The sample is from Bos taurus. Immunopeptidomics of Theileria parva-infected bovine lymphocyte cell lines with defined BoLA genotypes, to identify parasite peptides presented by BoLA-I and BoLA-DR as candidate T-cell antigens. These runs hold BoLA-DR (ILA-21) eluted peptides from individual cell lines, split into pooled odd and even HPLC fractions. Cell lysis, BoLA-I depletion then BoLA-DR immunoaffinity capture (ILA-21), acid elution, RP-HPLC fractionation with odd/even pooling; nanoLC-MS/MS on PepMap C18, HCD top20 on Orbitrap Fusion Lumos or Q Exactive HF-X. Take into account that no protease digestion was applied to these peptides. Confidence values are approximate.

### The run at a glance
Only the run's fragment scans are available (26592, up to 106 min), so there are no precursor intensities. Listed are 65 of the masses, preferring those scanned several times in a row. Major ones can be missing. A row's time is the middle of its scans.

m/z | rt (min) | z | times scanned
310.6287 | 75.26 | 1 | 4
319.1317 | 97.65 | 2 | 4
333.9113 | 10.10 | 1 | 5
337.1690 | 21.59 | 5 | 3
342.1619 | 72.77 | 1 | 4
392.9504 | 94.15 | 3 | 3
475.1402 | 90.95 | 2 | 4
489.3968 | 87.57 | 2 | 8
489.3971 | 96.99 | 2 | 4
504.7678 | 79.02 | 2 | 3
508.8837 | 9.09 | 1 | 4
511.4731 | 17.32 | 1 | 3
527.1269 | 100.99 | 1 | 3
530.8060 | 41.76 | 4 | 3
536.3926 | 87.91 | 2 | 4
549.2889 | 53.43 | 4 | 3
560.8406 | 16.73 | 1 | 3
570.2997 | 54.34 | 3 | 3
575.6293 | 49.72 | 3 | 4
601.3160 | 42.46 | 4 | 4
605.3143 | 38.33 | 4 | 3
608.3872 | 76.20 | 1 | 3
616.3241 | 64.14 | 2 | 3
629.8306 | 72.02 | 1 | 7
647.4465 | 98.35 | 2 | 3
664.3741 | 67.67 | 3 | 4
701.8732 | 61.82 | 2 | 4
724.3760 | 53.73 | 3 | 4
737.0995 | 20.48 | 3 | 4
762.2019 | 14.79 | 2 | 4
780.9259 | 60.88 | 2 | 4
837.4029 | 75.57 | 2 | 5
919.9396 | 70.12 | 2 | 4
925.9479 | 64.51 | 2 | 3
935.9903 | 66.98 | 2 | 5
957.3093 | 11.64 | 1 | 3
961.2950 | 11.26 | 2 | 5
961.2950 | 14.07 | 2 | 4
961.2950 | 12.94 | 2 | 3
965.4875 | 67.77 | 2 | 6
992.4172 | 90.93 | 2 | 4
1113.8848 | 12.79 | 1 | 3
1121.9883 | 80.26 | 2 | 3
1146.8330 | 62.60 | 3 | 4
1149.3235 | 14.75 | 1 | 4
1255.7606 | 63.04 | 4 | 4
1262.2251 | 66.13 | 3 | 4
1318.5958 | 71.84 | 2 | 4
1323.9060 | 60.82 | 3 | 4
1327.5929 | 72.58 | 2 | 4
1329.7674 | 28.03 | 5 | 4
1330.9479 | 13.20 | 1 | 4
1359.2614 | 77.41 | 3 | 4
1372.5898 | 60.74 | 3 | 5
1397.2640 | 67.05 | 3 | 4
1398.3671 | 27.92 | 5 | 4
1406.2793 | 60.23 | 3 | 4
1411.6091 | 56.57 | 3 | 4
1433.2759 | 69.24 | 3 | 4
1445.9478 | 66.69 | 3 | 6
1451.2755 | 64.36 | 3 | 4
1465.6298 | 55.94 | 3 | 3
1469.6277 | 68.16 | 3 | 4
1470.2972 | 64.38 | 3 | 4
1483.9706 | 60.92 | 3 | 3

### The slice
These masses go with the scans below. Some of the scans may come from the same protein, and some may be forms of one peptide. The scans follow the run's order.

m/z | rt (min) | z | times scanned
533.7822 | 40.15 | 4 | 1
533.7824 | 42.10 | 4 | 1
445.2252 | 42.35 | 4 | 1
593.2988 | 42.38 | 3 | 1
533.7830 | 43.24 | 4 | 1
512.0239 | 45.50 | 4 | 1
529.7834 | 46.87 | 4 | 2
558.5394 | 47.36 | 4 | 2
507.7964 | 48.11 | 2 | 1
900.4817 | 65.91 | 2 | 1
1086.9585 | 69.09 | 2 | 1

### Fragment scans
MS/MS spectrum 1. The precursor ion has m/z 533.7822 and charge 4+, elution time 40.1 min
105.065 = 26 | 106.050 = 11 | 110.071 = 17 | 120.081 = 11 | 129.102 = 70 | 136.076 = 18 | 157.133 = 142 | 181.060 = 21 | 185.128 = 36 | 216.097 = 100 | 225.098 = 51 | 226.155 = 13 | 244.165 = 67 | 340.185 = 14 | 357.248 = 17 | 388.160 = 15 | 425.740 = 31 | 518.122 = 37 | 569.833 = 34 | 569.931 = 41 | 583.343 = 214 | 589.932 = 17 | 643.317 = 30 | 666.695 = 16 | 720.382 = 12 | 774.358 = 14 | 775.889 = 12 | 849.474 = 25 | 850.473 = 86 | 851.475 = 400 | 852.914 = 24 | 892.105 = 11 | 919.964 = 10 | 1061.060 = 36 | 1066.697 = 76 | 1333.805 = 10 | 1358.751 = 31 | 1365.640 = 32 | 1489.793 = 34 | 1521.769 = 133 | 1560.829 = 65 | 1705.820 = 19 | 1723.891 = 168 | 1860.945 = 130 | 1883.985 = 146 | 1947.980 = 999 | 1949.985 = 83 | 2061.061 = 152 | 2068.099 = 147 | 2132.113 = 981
Peak labels: y2 at 244.165; y3 at 357.248; y5 at 583.343; y11 at 1358.751; y12 at 1489.793; y13 at 1560.829; y14 at 1723.891; y15 at 1860.945; y16 at 1947.980; y17 at 2061.061; b2 at 185.128; b6 at 643.317; b7 at 774.358; y1-H2O at 129.102; y2-H2O at 226.155; y16-CH4SO at 1883.985; a2 at 157.133; precursor at 2132.113; int(SH) at 225.098; int(LPE) at 340.185; int(SHY) at 388.160; imm H at 110.071; imm Y at 136.076
Peptide call: AISHYAMMKKM[Oxidation]QLPELPK (65%); AISHYAMM[Oxidation]KKMQLPELPK (30%)
These differ only in where the modification sits.
Source protein: Tyrosine-protein kinase (JAK1, A0ABI0P1V8)

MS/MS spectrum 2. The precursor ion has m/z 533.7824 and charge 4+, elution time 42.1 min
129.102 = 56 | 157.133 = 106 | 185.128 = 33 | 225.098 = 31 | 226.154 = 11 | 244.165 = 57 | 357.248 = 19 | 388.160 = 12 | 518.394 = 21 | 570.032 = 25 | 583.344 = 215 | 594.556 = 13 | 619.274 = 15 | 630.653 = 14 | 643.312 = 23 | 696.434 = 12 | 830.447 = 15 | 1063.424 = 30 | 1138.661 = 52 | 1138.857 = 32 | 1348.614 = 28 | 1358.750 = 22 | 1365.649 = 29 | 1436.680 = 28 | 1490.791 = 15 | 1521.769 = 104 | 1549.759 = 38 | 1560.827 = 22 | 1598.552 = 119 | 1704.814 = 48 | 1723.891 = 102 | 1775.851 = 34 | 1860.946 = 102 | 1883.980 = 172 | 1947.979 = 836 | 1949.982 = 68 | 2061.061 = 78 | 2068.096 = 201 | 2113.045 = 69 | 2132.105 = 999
Peak labels: y2 at 244.165; y3 at 357.248; y5 at 583.344; y11 at 1358.750; y13 at 1560.827; y14 at 1723.891; y15 at 1860.946; y16 at 1947.979; y17 at 2061.061; b2 at 185.128; b6 at 643.312; b12 at 1436.680; b13 at 1549.759; b15 at 1775.851; y1-H2O at 129.102; y2-H2O at 226.154; y16-CH4SO at 1883.980; a2 at 157.133; a13 at 1521.769; precursor at 2132.105; int(SH) at 225.098; int(SHY) at 388.160
Peptide call: AISHYAMMKKM[Oxidation]QLPELPK (45%); AISHYAMM[Oxidation]KKMQLPELPK (45%); AISHYAM[Oxidation]MKKMQLPELPK (5%)
These differ only in where the modification sits.
Source protein: Tyrosine-protein kinase (JAK1, A0ABI0P1V8)

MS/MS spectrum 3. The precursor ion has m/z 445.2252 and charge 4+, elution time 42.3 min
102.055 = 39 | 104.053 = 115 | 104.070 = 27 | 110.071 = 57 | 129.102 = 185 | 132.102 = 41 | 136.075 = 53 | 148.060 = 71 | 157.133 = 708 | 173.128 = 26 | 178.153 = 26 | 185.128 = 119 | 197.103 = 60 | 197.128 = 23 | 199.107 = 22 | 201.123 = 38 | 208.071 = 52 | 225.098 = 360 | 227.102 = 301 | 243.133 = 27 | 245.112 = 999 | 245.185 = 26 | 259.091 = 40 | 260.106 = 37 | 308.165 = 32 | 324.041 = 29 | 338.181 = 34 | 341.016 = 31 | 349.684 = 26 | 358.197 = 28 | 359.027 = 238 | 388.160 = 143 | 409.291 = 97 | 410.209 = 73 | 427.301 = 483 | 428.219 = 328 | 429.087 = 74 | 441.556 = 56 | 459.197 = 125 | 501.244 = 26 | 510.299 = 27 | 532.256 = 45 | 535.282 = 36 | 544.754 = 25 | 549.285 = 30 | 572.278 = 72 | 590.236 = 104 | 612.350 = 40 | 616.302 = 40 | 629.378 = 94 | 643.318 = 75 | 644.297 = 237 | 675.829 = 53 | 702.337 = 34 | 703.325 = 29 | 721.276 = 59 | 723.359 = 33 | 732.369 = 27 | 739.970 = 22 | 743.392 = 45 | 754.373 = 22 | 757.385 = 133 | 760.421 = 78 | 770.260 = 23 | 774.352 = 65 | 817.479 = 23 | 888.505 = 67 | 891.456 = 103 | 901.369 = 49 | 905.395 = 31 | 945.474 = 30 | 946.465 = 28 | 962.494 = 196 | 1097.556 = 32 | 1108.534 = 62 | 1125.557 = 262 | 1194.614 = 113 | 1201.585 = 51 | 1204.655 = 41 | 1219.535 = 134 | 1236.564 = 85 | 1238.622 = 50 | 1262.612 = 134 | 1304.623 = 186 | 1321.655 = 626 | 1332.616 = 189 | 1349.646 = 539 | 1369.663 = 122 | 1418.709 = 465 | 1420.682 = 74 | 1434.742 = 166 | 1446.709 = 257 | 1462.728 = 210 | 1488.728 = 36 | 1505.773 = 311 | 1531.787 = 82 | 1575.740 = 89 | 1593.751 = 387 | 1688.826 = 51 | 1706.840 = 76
Peak labels: y1 at 148.060; y2 at 245.112; y3 at 358.197; y11 at 1369.663; y13 at 1593.751; y14 at 1706.840; b2 at 185.128; b5 at 572.278; b6 at 643.318; b7 at 774.352; b8 at 905.395; b12 at 1420.682; y2-H2O at 227.102; y13-H2O at 1575.740; y14-H2O at 1688.826; b12-NH3++ at 702.337; a2 at 157.133; int(ISH) at 338.181; int(SHY) at 388.160; int(SHYA) at 459.197; int(ISHY) at 501.244; imm E at 102.055; imm M at 104.053; imm H at 110.071; imm Y at 136.075
Peptide call: AISHYAMMKKMQLPE (99%)
Source protein: Tyrosine-protein kinase (JAK1, A0ABI0P1V8)

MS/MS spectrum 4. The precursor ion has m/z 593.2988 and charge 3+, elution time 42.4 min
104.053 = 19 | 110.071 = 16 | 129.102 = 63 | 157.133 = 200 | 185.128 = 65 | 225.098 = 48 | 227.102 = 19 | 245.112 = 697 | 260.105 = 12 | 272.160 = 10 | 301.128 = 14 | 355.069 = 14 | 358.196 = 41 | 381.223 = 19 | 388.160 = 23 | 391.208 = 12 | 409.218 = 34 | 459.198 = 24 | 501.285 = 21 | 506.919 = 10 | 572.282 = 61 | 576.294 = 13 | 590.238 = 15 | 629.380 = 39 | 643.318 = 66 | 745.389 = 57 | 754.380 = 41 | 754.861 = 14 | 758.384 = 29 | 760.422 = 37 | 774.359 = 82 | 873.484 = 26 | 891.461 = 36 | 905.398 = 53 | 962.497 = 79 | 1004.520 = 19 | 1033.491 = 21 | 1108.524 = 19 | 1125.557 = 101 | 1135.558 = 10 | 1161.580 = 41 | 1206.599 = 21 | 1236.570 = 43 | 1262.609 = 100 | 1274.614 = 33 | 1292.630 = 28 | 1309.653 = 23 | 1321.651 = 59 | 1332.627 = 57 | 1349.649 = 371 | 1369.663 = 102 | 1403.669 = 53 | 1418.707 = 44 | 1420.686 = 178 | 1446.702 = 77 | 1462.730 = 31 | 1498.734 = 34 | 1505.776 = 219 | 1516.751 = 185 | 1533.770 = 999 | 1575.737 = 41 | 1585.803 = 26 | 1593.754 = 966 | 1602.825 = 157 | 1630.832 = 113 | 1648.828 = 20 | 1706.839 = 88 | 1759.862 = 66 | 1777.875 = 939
Same neutral mass as scan 3, in a different charge state and at about the same time. Shared peaks include that scan's b7, b8, b12, y2, y3, y11, y13 and y14.
Peak labels: y2 at 245.112; y3 at 358.196; y6 at 745.389; y7 at 873.484; y8 at 1004.520; y9 at 1135.558; y10 at 1206.599; y11 at 1369.663; y13 at 1593.754; y14 at 1706.839; b2 at 185.128; b3 at 272.160; b4 at 409.218; b5 at 572.282; b6 at 643.318; b7 at 774.359; b8 at 905.398; b9 at 1033.491; b10 at 1161.580; b11 at 1292.630; b12 at 1420.686; b13 at 1533.770; b14 at 1630.832; y2-H2O at 227.102; y13-H2O at 1575.737; b4-H2O at 391.208; b11-H2O at 1274.614; b12-NH3 at 1403.669; b13-NH3 at 1516.751; b13-H2O++ at 758.384; a2 at 157.133; a4 at 381.223; a13 at 1505.776; a14 at 1602.825; precursor at 1777.875; int(SH) at 225.098; int(MQ) at 260.105; int(HY) at 301.128; int(SHY) at 388.160; int(SHYA) at 459.198; int(KMQL) at 501.285; imm M at 104.053; imm H at 110.071
Peptide call: AISHYAMMKKMQLPE (99%)
Source protein: Tyrosine-protein kinase (JAK1, A0ABI0P1V8)

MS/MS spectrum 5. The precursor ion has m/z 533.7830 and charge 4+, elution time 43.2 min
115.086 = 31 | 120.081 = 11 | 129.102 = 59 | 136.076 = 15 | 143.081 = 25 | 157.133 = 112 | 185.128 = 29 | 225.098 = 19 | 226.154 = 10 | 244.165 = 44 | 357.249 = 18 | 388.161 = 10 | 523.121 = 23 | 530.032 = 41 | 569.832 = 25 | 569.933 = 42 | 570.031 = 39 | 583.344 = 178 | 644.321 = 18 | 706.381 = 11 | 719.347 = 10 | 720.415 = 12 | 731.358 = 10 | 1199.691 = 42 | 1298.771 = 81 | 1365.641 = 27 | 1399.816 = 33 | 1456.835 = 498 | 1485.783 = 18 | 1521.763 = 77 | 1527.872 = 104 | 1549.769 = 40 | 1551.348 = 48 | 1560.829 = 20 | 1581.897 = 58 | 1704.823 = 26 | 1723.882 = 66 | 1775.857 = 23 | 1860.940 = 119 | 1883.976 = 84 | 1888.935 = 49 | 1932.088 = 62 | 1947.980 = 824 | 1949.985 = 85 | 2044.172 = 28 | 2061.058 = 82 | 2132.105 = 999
Peak labels: y2 at 244.165; y3 at 357.249; y5 at 583.344; y13 at 1560.829; y14 at 1723.882; y15 at 1860.940; y16 at 1947.980; y17 at 2061.058; b2 at 185.128; b13 at 1549.769; b15 at 1775.857; b16 at 1888.935; y1-H2O at 129.102; y2-H2O at 226.154; y16-CH4SO at 1883.976; a2 at 157.133; a13 at 1521.763; precursor at 2132.105; int(SHY) at 388.161; imm Y at 136.076
Peptide call: AISHYAMMKKM[Oxidation]QLPELPK (35%); AISHYAMM[Oxidation]KKMQLPELPK (30%); AISHYAM[Oxidation]MKKMQLPELPK (25%)
These differ only in where the modification sits.
Source protein: Tyrosine-protein kinase (JAK1, A0ABI0P1V8)

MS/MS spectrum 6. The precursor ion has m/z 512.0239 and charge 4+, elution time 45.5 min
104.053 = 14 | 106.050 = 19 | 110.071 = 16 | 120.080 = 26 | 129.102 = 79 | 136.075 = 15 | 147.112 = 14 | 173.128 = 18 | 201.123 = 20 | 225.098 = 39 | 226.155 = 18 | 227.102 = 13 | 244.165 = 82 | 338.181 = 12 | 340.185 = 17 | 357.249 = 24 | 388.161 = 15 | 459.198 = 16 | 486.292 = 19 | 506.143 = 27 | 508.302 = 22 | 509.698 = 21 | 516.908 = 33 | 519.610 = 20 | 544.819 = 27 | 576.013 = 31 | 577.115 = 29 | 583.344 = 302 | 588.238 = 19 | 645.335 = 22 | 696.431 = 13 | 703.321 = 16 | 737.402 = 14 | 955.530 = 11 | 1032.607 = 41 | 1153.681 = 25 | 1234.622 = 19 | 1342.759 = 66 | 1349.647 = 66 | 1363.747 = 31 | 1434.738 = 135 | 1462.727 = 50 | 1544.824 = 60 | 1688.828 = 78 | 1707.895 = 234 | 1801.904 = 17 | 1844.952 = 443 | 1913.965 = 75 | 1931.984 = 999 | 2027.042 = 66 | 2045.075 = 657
Peak labels: y1 at 147.112; y2 at 244.165; y3 at 357.249; y4 at 486.292; y5 at 583.344; y6 at 696.431; y8 at 955.530; y11 at 1342.759; y12++ at 737.402; y13 at 1544.824; y14 at 1707.895; y15 at 1844.952; y16 at 1931.984; b2 at 201.123; b3 at 338.181; b6 at 703.321; b11 at 1349.647; b12 at 1462.727; b14 at 1688.828; b15 at 1801.904; y1-H2O at 129.102; y2-H2O at 226.155; y16-H2O at 1913.965; a2 at 173.128; a12 at 1434.738; precursor at 2045.075; int(SH) at 225.098; int(PE) at 227.102; int(LPE) at 340.185; int(SHY) at 388.161; int(SHYA) at 459.198; imm M at 104.053; imm H at 110.071; imm Y at 136.075
Peptide call: ISHYAMMKKMQLPELPK (99%)
Source protein: Tyrosine-protein kinase (JAK1, A0ABI0P1V8)

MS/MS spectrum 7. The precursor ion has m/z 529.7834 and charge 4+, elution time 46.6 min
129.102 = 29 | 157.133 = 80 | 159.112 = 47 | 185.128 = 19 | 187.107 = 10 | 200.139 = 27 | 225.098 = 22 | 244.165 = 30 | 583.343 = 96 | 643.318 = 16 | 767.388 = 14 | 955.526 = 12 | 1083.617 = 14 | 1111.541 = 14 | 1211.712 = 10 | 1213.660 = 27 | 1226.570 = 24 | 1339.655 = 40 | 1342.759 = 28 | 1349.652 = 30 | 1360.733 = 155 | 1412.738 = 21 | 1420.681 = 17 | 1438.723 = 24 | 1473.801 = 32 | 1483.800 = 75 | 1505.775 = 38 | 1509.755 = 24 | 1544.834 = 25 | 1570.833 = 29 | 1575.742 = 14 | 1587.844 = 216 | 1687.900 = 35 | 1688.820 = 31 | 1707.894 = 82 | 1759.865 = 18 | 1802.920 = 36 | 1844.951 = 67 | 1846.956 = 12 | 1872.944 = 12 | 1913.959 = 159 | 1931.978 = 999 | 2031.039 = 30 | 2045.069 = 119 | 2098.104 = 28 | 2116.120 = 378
Compared with scan 6, this peptide measures about 71.04 Da heavier. Shared peaks include scan 6's y2, y5, y8, y11, y13, y14, y15 and y16. Moved by the same mass: that scan's b11 to 1420.681 (b12 here), b14 to 1759.865 (b15 here), b15 to 1872.944 (b16 here).
Peak labels: y2 at 244.165; y5 at 583.343; y8 at 955.526; y9 at 1083.617; y10 at 1211.712; y11 at 1342.759; y12 at 1473.801; y13 at 1544.834; y14 at 1707.894; y15 at 1844.951; y16 at 1931.978; y17 at 2045.069; b2 at 185.128; b6 at 643.318; b12 at 1420.681; b13++ at 767.388; b15 at 1759.865; b16 at 1872.944; y1-H2O at 129.102; y16-H2O at 1913.959; a2 at 157.133; int(SH) at 225.098
Peptide call: AISHYAMMKKMQLPELPK (99%)
Source protein: Tyrosine-protein kinase (JAK1, A0ABI0P1V8)

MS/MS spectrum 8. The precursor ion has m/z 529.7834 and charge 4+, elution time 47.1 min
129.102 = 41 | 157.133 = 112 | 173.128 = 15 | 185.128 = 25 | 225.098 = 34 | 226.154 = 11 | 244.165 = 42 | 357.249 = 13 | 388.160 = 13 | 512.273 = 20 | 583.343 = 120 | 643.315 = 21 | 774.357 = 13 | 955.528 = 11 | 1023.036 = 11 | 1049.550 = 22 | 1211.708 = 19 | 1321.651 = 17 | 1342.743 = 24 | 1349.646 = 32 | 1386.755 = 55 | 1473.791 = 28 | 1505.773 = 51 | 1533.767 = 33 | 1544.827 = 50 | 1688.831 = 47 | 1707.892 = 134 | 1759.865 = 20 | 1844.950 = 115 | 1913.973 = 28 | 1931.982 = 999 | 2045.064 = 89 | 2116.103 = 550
The same precursor as scan 7. The peaks in common include that scan's y10, y11, y12, y13, y14, y15, y16 and y17.
Peak labels: y2 at 244.165; y3 at 357.249; y5 at 583.343; y8 at 955.528; y10 at 1211.708; y11 at 1342.743; y12 at 1473.791; y13 at 1544.827; y14 at 1707.892; y15 at 1844.950; y16 at 1931.982; y17 at 2045.064; y17++ at 1023.036; b2 at 185.128; b6 at 643.315; b7 at 774.357; b13 at 1533.767; b15 at 1759.865; y1-H2O at 129.102; y2-H2O at 226.154; y16-H2O at 1913.973; a2 at 157.133; a13 at 1505.773; precursor at 2116.103; int(SH) at 225.098; int(SHY) at 388.160
Peptide call: AISHYAMMKKMQLPELPK (99%)
Source protein: Tyrosine-protein kinase (JAK1, A0ABI0P1V8)

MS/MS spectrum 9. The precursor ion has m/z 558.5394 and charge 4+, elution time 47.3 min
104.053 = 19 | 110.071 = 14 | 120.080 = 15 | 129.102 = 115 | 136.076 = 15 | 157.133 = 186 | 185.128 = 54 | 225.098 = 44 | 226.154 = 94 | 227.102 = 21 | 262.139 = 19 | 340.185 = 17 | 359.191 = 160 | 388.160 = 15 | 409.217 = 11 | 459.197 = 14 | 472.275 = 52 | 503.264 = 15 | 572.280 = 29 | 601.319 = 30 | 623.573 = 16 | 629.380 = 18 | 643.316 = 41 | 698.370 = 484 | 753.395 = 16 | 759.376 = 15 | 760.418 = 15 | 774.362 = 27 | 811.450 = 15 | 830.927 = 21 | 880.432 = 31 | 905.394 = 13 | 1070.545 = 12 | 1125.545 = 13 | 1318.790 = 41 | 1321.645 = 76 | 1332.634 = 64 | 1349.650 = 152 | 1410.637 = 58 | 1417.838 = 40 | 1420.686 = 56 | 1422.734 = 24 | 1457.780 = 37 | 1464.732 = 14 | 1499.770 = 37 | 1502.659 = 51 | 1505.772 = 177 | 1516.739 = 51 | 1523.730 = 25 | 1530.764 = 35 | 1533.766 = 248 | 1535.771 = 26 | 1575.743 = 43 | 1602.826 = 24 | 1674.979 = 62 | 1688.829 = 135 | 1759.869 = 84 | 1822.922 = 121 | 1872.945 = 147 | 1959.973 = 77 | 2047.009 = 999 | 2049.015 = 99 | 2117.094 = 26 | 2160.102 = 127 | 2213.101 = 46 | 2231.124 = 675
Against scan 7, the neutral mass is about 115.02 Da heavier. Shared peaks include scan 7's b2, b6, b12, b15 and b16. Shifted by that mass: scan 7's y2 to 359.191 (y3 here), y5 to 698.370 (y6 here), y8 to 1070.545 (y9 here), y11 to 1457.780 (y12 here), y14 to 1822.922 (y15 here).
Peak labels: y2 at 262.139; y3 at 359.191; y4 at 472.275; y5 at 601.319; y6 at 698.370; y7 at 811.450; y9 at 1070.545; y12 at 1457.780; y15 at 1822.922; y16 at 1959.973; y17 at 2047.009; y18 at 2160.102; b2 at 185.128; b4 at 409.217; b5 at 572.280; b6 at 643.316; b7 at 774.362; b8 at 905.394; b12 at 1420.686; b13 at 1533.766; b15 at 1759.869; b15++ at 880.432; b16 at 1872.945; b13-NH3 at 1516.739; a2 at 157.133; a13 at 1505.772; precursor at 2231.124; int(SH) at 225.098; int(PK) at 226.154; int(PE) at 227.102; int(LPE) at 340.185; int(SHY) at 388.160; int(SHYA) at 459.197; imm M at 104.053; imm H at 110.071; imm Y at 136.076
Peptide call: AISHYAMMKKMQLPELPKD (99%)
Source protein: Tyrosine-protein kinase (JAK1, A0ABI0P1V8)

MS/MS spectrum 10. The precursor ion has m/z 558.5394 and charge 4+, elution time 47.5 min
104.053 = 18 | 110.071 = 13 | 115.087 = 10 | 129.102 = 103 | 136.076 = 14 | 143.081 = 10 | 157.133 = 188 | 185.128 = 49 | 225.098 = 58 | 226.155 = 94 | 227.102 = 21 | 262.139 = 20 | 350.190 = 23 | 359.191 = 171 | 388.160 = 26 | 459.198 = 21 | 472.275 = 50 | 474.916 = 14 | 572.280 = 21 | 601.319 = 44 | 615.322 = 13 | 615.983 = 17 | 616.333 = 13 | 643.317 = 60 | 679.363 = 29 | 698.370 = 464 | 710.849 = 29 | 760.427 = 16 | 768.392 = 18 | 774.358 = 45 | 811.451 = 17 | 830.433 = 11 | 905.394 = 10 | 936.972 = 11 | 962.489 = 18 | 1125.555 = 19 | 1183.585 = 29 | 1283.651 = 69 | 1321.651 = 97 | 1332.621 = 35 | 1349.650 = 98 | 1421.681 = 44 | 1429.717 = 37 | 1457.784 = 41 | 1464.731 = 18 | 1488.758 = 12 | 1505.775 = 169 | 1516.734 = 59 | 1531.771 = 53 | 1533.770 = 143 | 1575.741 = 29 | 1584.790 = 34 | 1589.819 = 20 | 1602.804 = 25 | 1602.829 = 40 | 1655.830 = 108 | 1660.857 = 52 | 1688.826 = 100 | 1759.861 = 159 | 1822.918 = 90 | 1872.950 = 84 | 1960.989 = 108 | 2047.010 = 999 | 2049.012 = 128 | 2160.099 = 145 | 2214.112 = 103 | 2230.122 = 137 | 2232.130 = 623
Same precursor as scan 9 and at about the same time. The peaks in common include scan 9's y4, y5, y6, y7, y12, y15, y17 and y18.
Peak labels: y2 at 262.139; y3 at 359.191; y4 at 472.275; y5 at 601.319; y6 at 698.370; y7 at 811.451; y12 at 1457.784; y14++ at 830.433; y15 at 1822.918; y17 at 2047.010; y18 at 2160.099; b2 at 185.128; b5 at 572.280; b6 at 643.317; b7 at 774.358; b8 at 905.394; b12++ at 710.849; b13 at 1533.770; b15 at 1759.861; b16 at 1872.950; b16++ at 936.972; b13-NH3 at 1516.734; a2 at 157.133; a6 at 615.322; a13 at 1505.775; int(SH) at 225.098; int(PK) at 226.155; int(PE) at 227.102; int(SHY) at 388.160; int(SHYA) at 459.198; imm M at 104.053; imm H at 110.071; imm Y at 136.076
Peptide call: AISHYAMMKKMQLPELPKD (99%)
Source protein: Tyrosine-protein kinase (JAK1, A0ABI0P1V8)

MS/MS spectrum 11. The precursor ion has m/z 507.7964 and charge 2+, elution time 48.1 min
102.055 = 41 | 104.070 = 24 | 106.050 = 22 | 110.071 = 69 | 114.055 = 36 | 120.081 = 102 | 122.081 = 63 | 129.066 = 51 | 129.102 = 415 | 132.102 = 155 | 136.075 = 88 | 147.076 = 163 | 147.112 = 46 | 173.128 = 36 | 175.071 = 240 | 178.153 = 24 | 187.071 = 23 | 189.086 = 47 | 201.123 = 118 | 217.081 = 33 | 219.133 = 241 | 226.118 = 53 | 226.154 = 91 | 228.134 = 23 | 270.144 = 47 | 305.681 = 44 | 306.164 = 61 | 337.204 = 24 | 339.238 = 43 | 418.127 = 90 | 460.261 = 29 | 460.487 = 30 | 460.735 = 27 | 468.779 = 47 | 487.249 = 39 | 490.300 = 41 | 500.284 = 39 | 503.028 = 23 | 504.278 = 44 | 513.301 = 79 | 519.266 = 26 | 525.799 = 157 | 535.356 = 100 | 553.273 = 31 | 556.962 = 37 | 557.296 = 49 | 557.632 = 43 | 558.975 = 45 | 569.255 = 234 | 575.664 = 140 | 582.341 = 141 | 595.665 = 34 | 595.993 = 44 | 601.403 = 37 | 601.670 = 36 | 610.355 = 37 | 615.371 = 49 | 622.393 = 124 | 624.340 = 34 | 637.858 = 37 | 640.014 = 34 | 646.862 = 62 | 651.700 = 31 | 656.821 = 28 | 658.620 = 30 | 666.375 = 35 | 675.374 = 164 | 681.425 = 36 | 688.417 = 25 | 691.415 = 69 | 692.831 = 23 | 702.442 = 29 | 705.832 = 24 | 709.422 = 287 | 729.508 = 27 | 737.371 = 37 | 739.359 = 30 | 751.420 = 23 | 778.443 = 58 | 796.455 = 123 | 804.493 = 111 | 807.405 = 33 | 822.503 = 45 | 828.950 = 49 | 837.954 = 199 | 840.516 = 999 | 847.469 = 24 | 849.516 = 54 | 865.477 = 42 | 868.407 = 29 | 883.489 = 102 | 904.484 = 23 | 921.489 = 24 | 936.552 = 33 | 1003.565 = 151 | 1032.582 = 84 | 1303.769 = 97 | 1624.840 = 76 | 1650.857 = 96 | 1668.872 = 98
Peak labels: y1 at 132.102; y2 at 219.133; y3 at 306.164; y6 at 615.371; y8 at 840.516; b2 at 175.071; b5 at 513.301; b6 at 610.355; b6++ at 305.681; b7 at 709.422; b8 at 796.455; b9 at 883.489; y2-H2O at 201.123; y8-H2O at 822.503; b7-H2O at 691.415; b8-H2O at 778.443; b9-H2O at 865.477; a2 at 147.076; a7 at 681.425; int(PKL) at 339.238; int(PKLPV) at 535.356; int(PKLPVS) at 622.393
Peptide call: SSPKLPVSSL (95%)
Source protein: AT-rich interactive domain-containing protein 3 (ARID3A, E1BGZ3)

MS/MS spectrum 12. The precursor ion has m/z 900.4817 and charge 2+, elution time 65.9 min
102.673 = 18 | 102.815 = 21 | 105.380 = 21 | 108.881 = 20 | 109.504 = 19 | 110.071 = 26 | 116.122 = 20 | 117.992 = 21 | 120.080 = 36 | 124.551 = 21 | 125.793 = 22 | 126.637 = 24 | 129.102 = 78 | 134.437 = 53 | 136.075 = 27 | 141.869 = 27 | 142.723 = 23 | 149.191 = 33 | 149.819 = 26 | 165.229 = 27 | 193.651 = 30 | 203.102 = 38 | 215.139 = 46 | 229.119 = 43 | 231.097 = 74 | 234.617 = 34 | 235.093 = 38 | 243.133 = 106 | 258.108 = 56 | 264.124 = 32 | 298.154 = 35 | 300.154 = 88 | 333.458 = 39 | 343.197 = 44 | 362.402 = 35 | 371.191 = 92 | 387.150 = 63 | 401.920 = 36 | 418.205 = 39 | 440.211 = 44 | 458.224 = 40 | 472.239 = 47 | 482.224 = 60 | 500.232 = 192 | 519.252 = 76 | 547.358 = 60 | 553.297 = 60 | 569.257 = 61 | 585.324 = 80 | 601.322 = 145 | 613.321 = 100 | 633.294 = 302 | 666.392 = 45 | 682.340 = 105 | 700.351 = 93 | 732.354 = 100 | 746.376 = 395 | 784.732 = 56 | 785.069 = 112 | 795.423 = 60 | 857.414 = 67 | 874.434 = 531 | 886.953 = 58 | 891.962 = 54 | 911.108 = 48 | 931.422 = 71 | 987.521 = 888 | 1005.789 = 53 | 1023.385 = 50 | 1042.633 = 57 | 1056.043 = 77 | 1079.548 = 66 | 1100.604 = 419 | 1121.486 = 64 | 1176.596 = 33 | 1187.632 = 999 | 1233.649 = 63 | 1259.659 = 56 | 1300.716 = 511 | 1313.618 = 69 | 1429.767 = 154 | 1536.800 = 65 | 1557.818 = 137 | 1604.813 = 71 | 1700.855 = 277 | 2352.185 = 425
Peak labels: y3 at 418.205; y4 at 519.252; y5 at 633.294; y6 at 746.376; y7 at 874.434; y8 at 987.521; y9 at 1100.604; y10 at 1187.632; y11 at 1300.716; y12 at 1429.767; y14 at 1557.818; b2 at 243.133; b3 at 300.154; b4 at 371.191; b5 at 500.232; b6 at 613.321; b7 at 700.351; y7-NH3 at 857.414; b5-H2O at 482.224; b7-H2O at 682.340; b8-H2O at 795.423; a2 at 215.139; a4 at 343.197; a5 at 472.239; a6 at 585.324; precursor-NH3++ at 891.962; int(EGA) at 258.108; int(EGAE) at 387.150
Peptide call: LEGAELSILQLNTNER (99%)
Source protein: Interleukin 17 receptor A (IL17RA, A0A3Q1NNN8)

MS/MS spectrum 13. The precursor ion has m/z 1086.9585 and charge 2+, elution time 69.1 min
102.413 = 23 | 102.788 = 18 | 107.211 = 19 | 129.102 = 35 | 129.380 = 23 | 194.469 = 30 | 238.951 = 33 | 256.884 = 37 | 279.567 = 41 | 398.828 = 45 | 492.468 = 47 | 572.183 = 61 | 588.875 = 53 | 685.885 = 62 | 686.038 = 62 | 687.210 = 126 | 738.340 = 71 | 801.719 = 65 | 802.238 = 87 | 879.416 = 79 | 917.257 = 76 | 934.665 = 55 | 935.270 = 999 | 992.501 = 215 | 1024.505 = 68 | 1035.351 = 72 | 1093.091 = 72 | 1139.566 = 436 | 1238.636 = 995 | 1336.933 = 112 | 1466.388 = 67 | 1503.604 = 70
Peak labels: y8 at 935.270; b8 at 879.416; b9 at 992.501; b10 at 1139.566; b11 at 1238.636; y8-H2O at 917.257; int(PEDDD) at 572.183; int(PEDDDD) at 687.210
Peptide call: AALLEEHDIFVPEDDDDDD (60%); another sequence or form (40%)
Source protein: Essential MCU regulator, mitochondrial (SMDT1, Q2M2S2), if the peptide is right

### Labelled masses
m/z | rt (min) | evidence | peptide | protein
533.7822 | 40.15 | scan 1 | AISHYAMMKKM[Oxidation]QLPELPK (site uncertain) | JAK1
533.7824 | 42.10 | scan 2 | AISHYAMMKKM[Oxidation]QLPELPK (site uncertain) | JAK1
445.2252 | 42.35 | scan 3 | AISHYAMMKKMQLPE | JAK1
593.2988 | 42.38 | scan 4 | AISHYAMMKKMQLPE | JAK1
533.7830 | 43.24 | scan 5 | AISHYAMMKKM[Oxidation]QLPELPK (site uncertain) | JAK1
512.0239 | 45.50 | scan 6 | ISHYAMMKKMQLPELPK | JAK1
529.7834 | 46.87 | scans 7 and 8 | AISHYAMMKKMQLPELPK | JAK1
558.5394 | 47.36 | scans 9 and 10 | AISHYAMMKKMQLPELPKD | JAK1
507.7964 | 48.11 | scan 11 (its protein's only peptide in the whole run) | SSPKLPVSSL | ARID3A (rests on one peptide)
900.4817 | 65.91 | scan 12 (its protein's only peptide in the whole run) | LEGAELSILQLNTNER | IL17RA (rests on one peptide)
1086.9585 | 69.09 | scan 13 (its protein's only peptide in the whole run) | AALLEEHDIFVPEDDDDDD (uncertain) | SMDT1, if the peptide is right (rests on one peptide)

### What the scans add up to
- Scans 1, 2, 3, 4, 5, 6, 7, 8, 9 and 10: 4 peptides of Tyrosine-protein kinase (JAK1, A0ABI0P1V8). These scans cover residues 196-214 of its 1159 residues.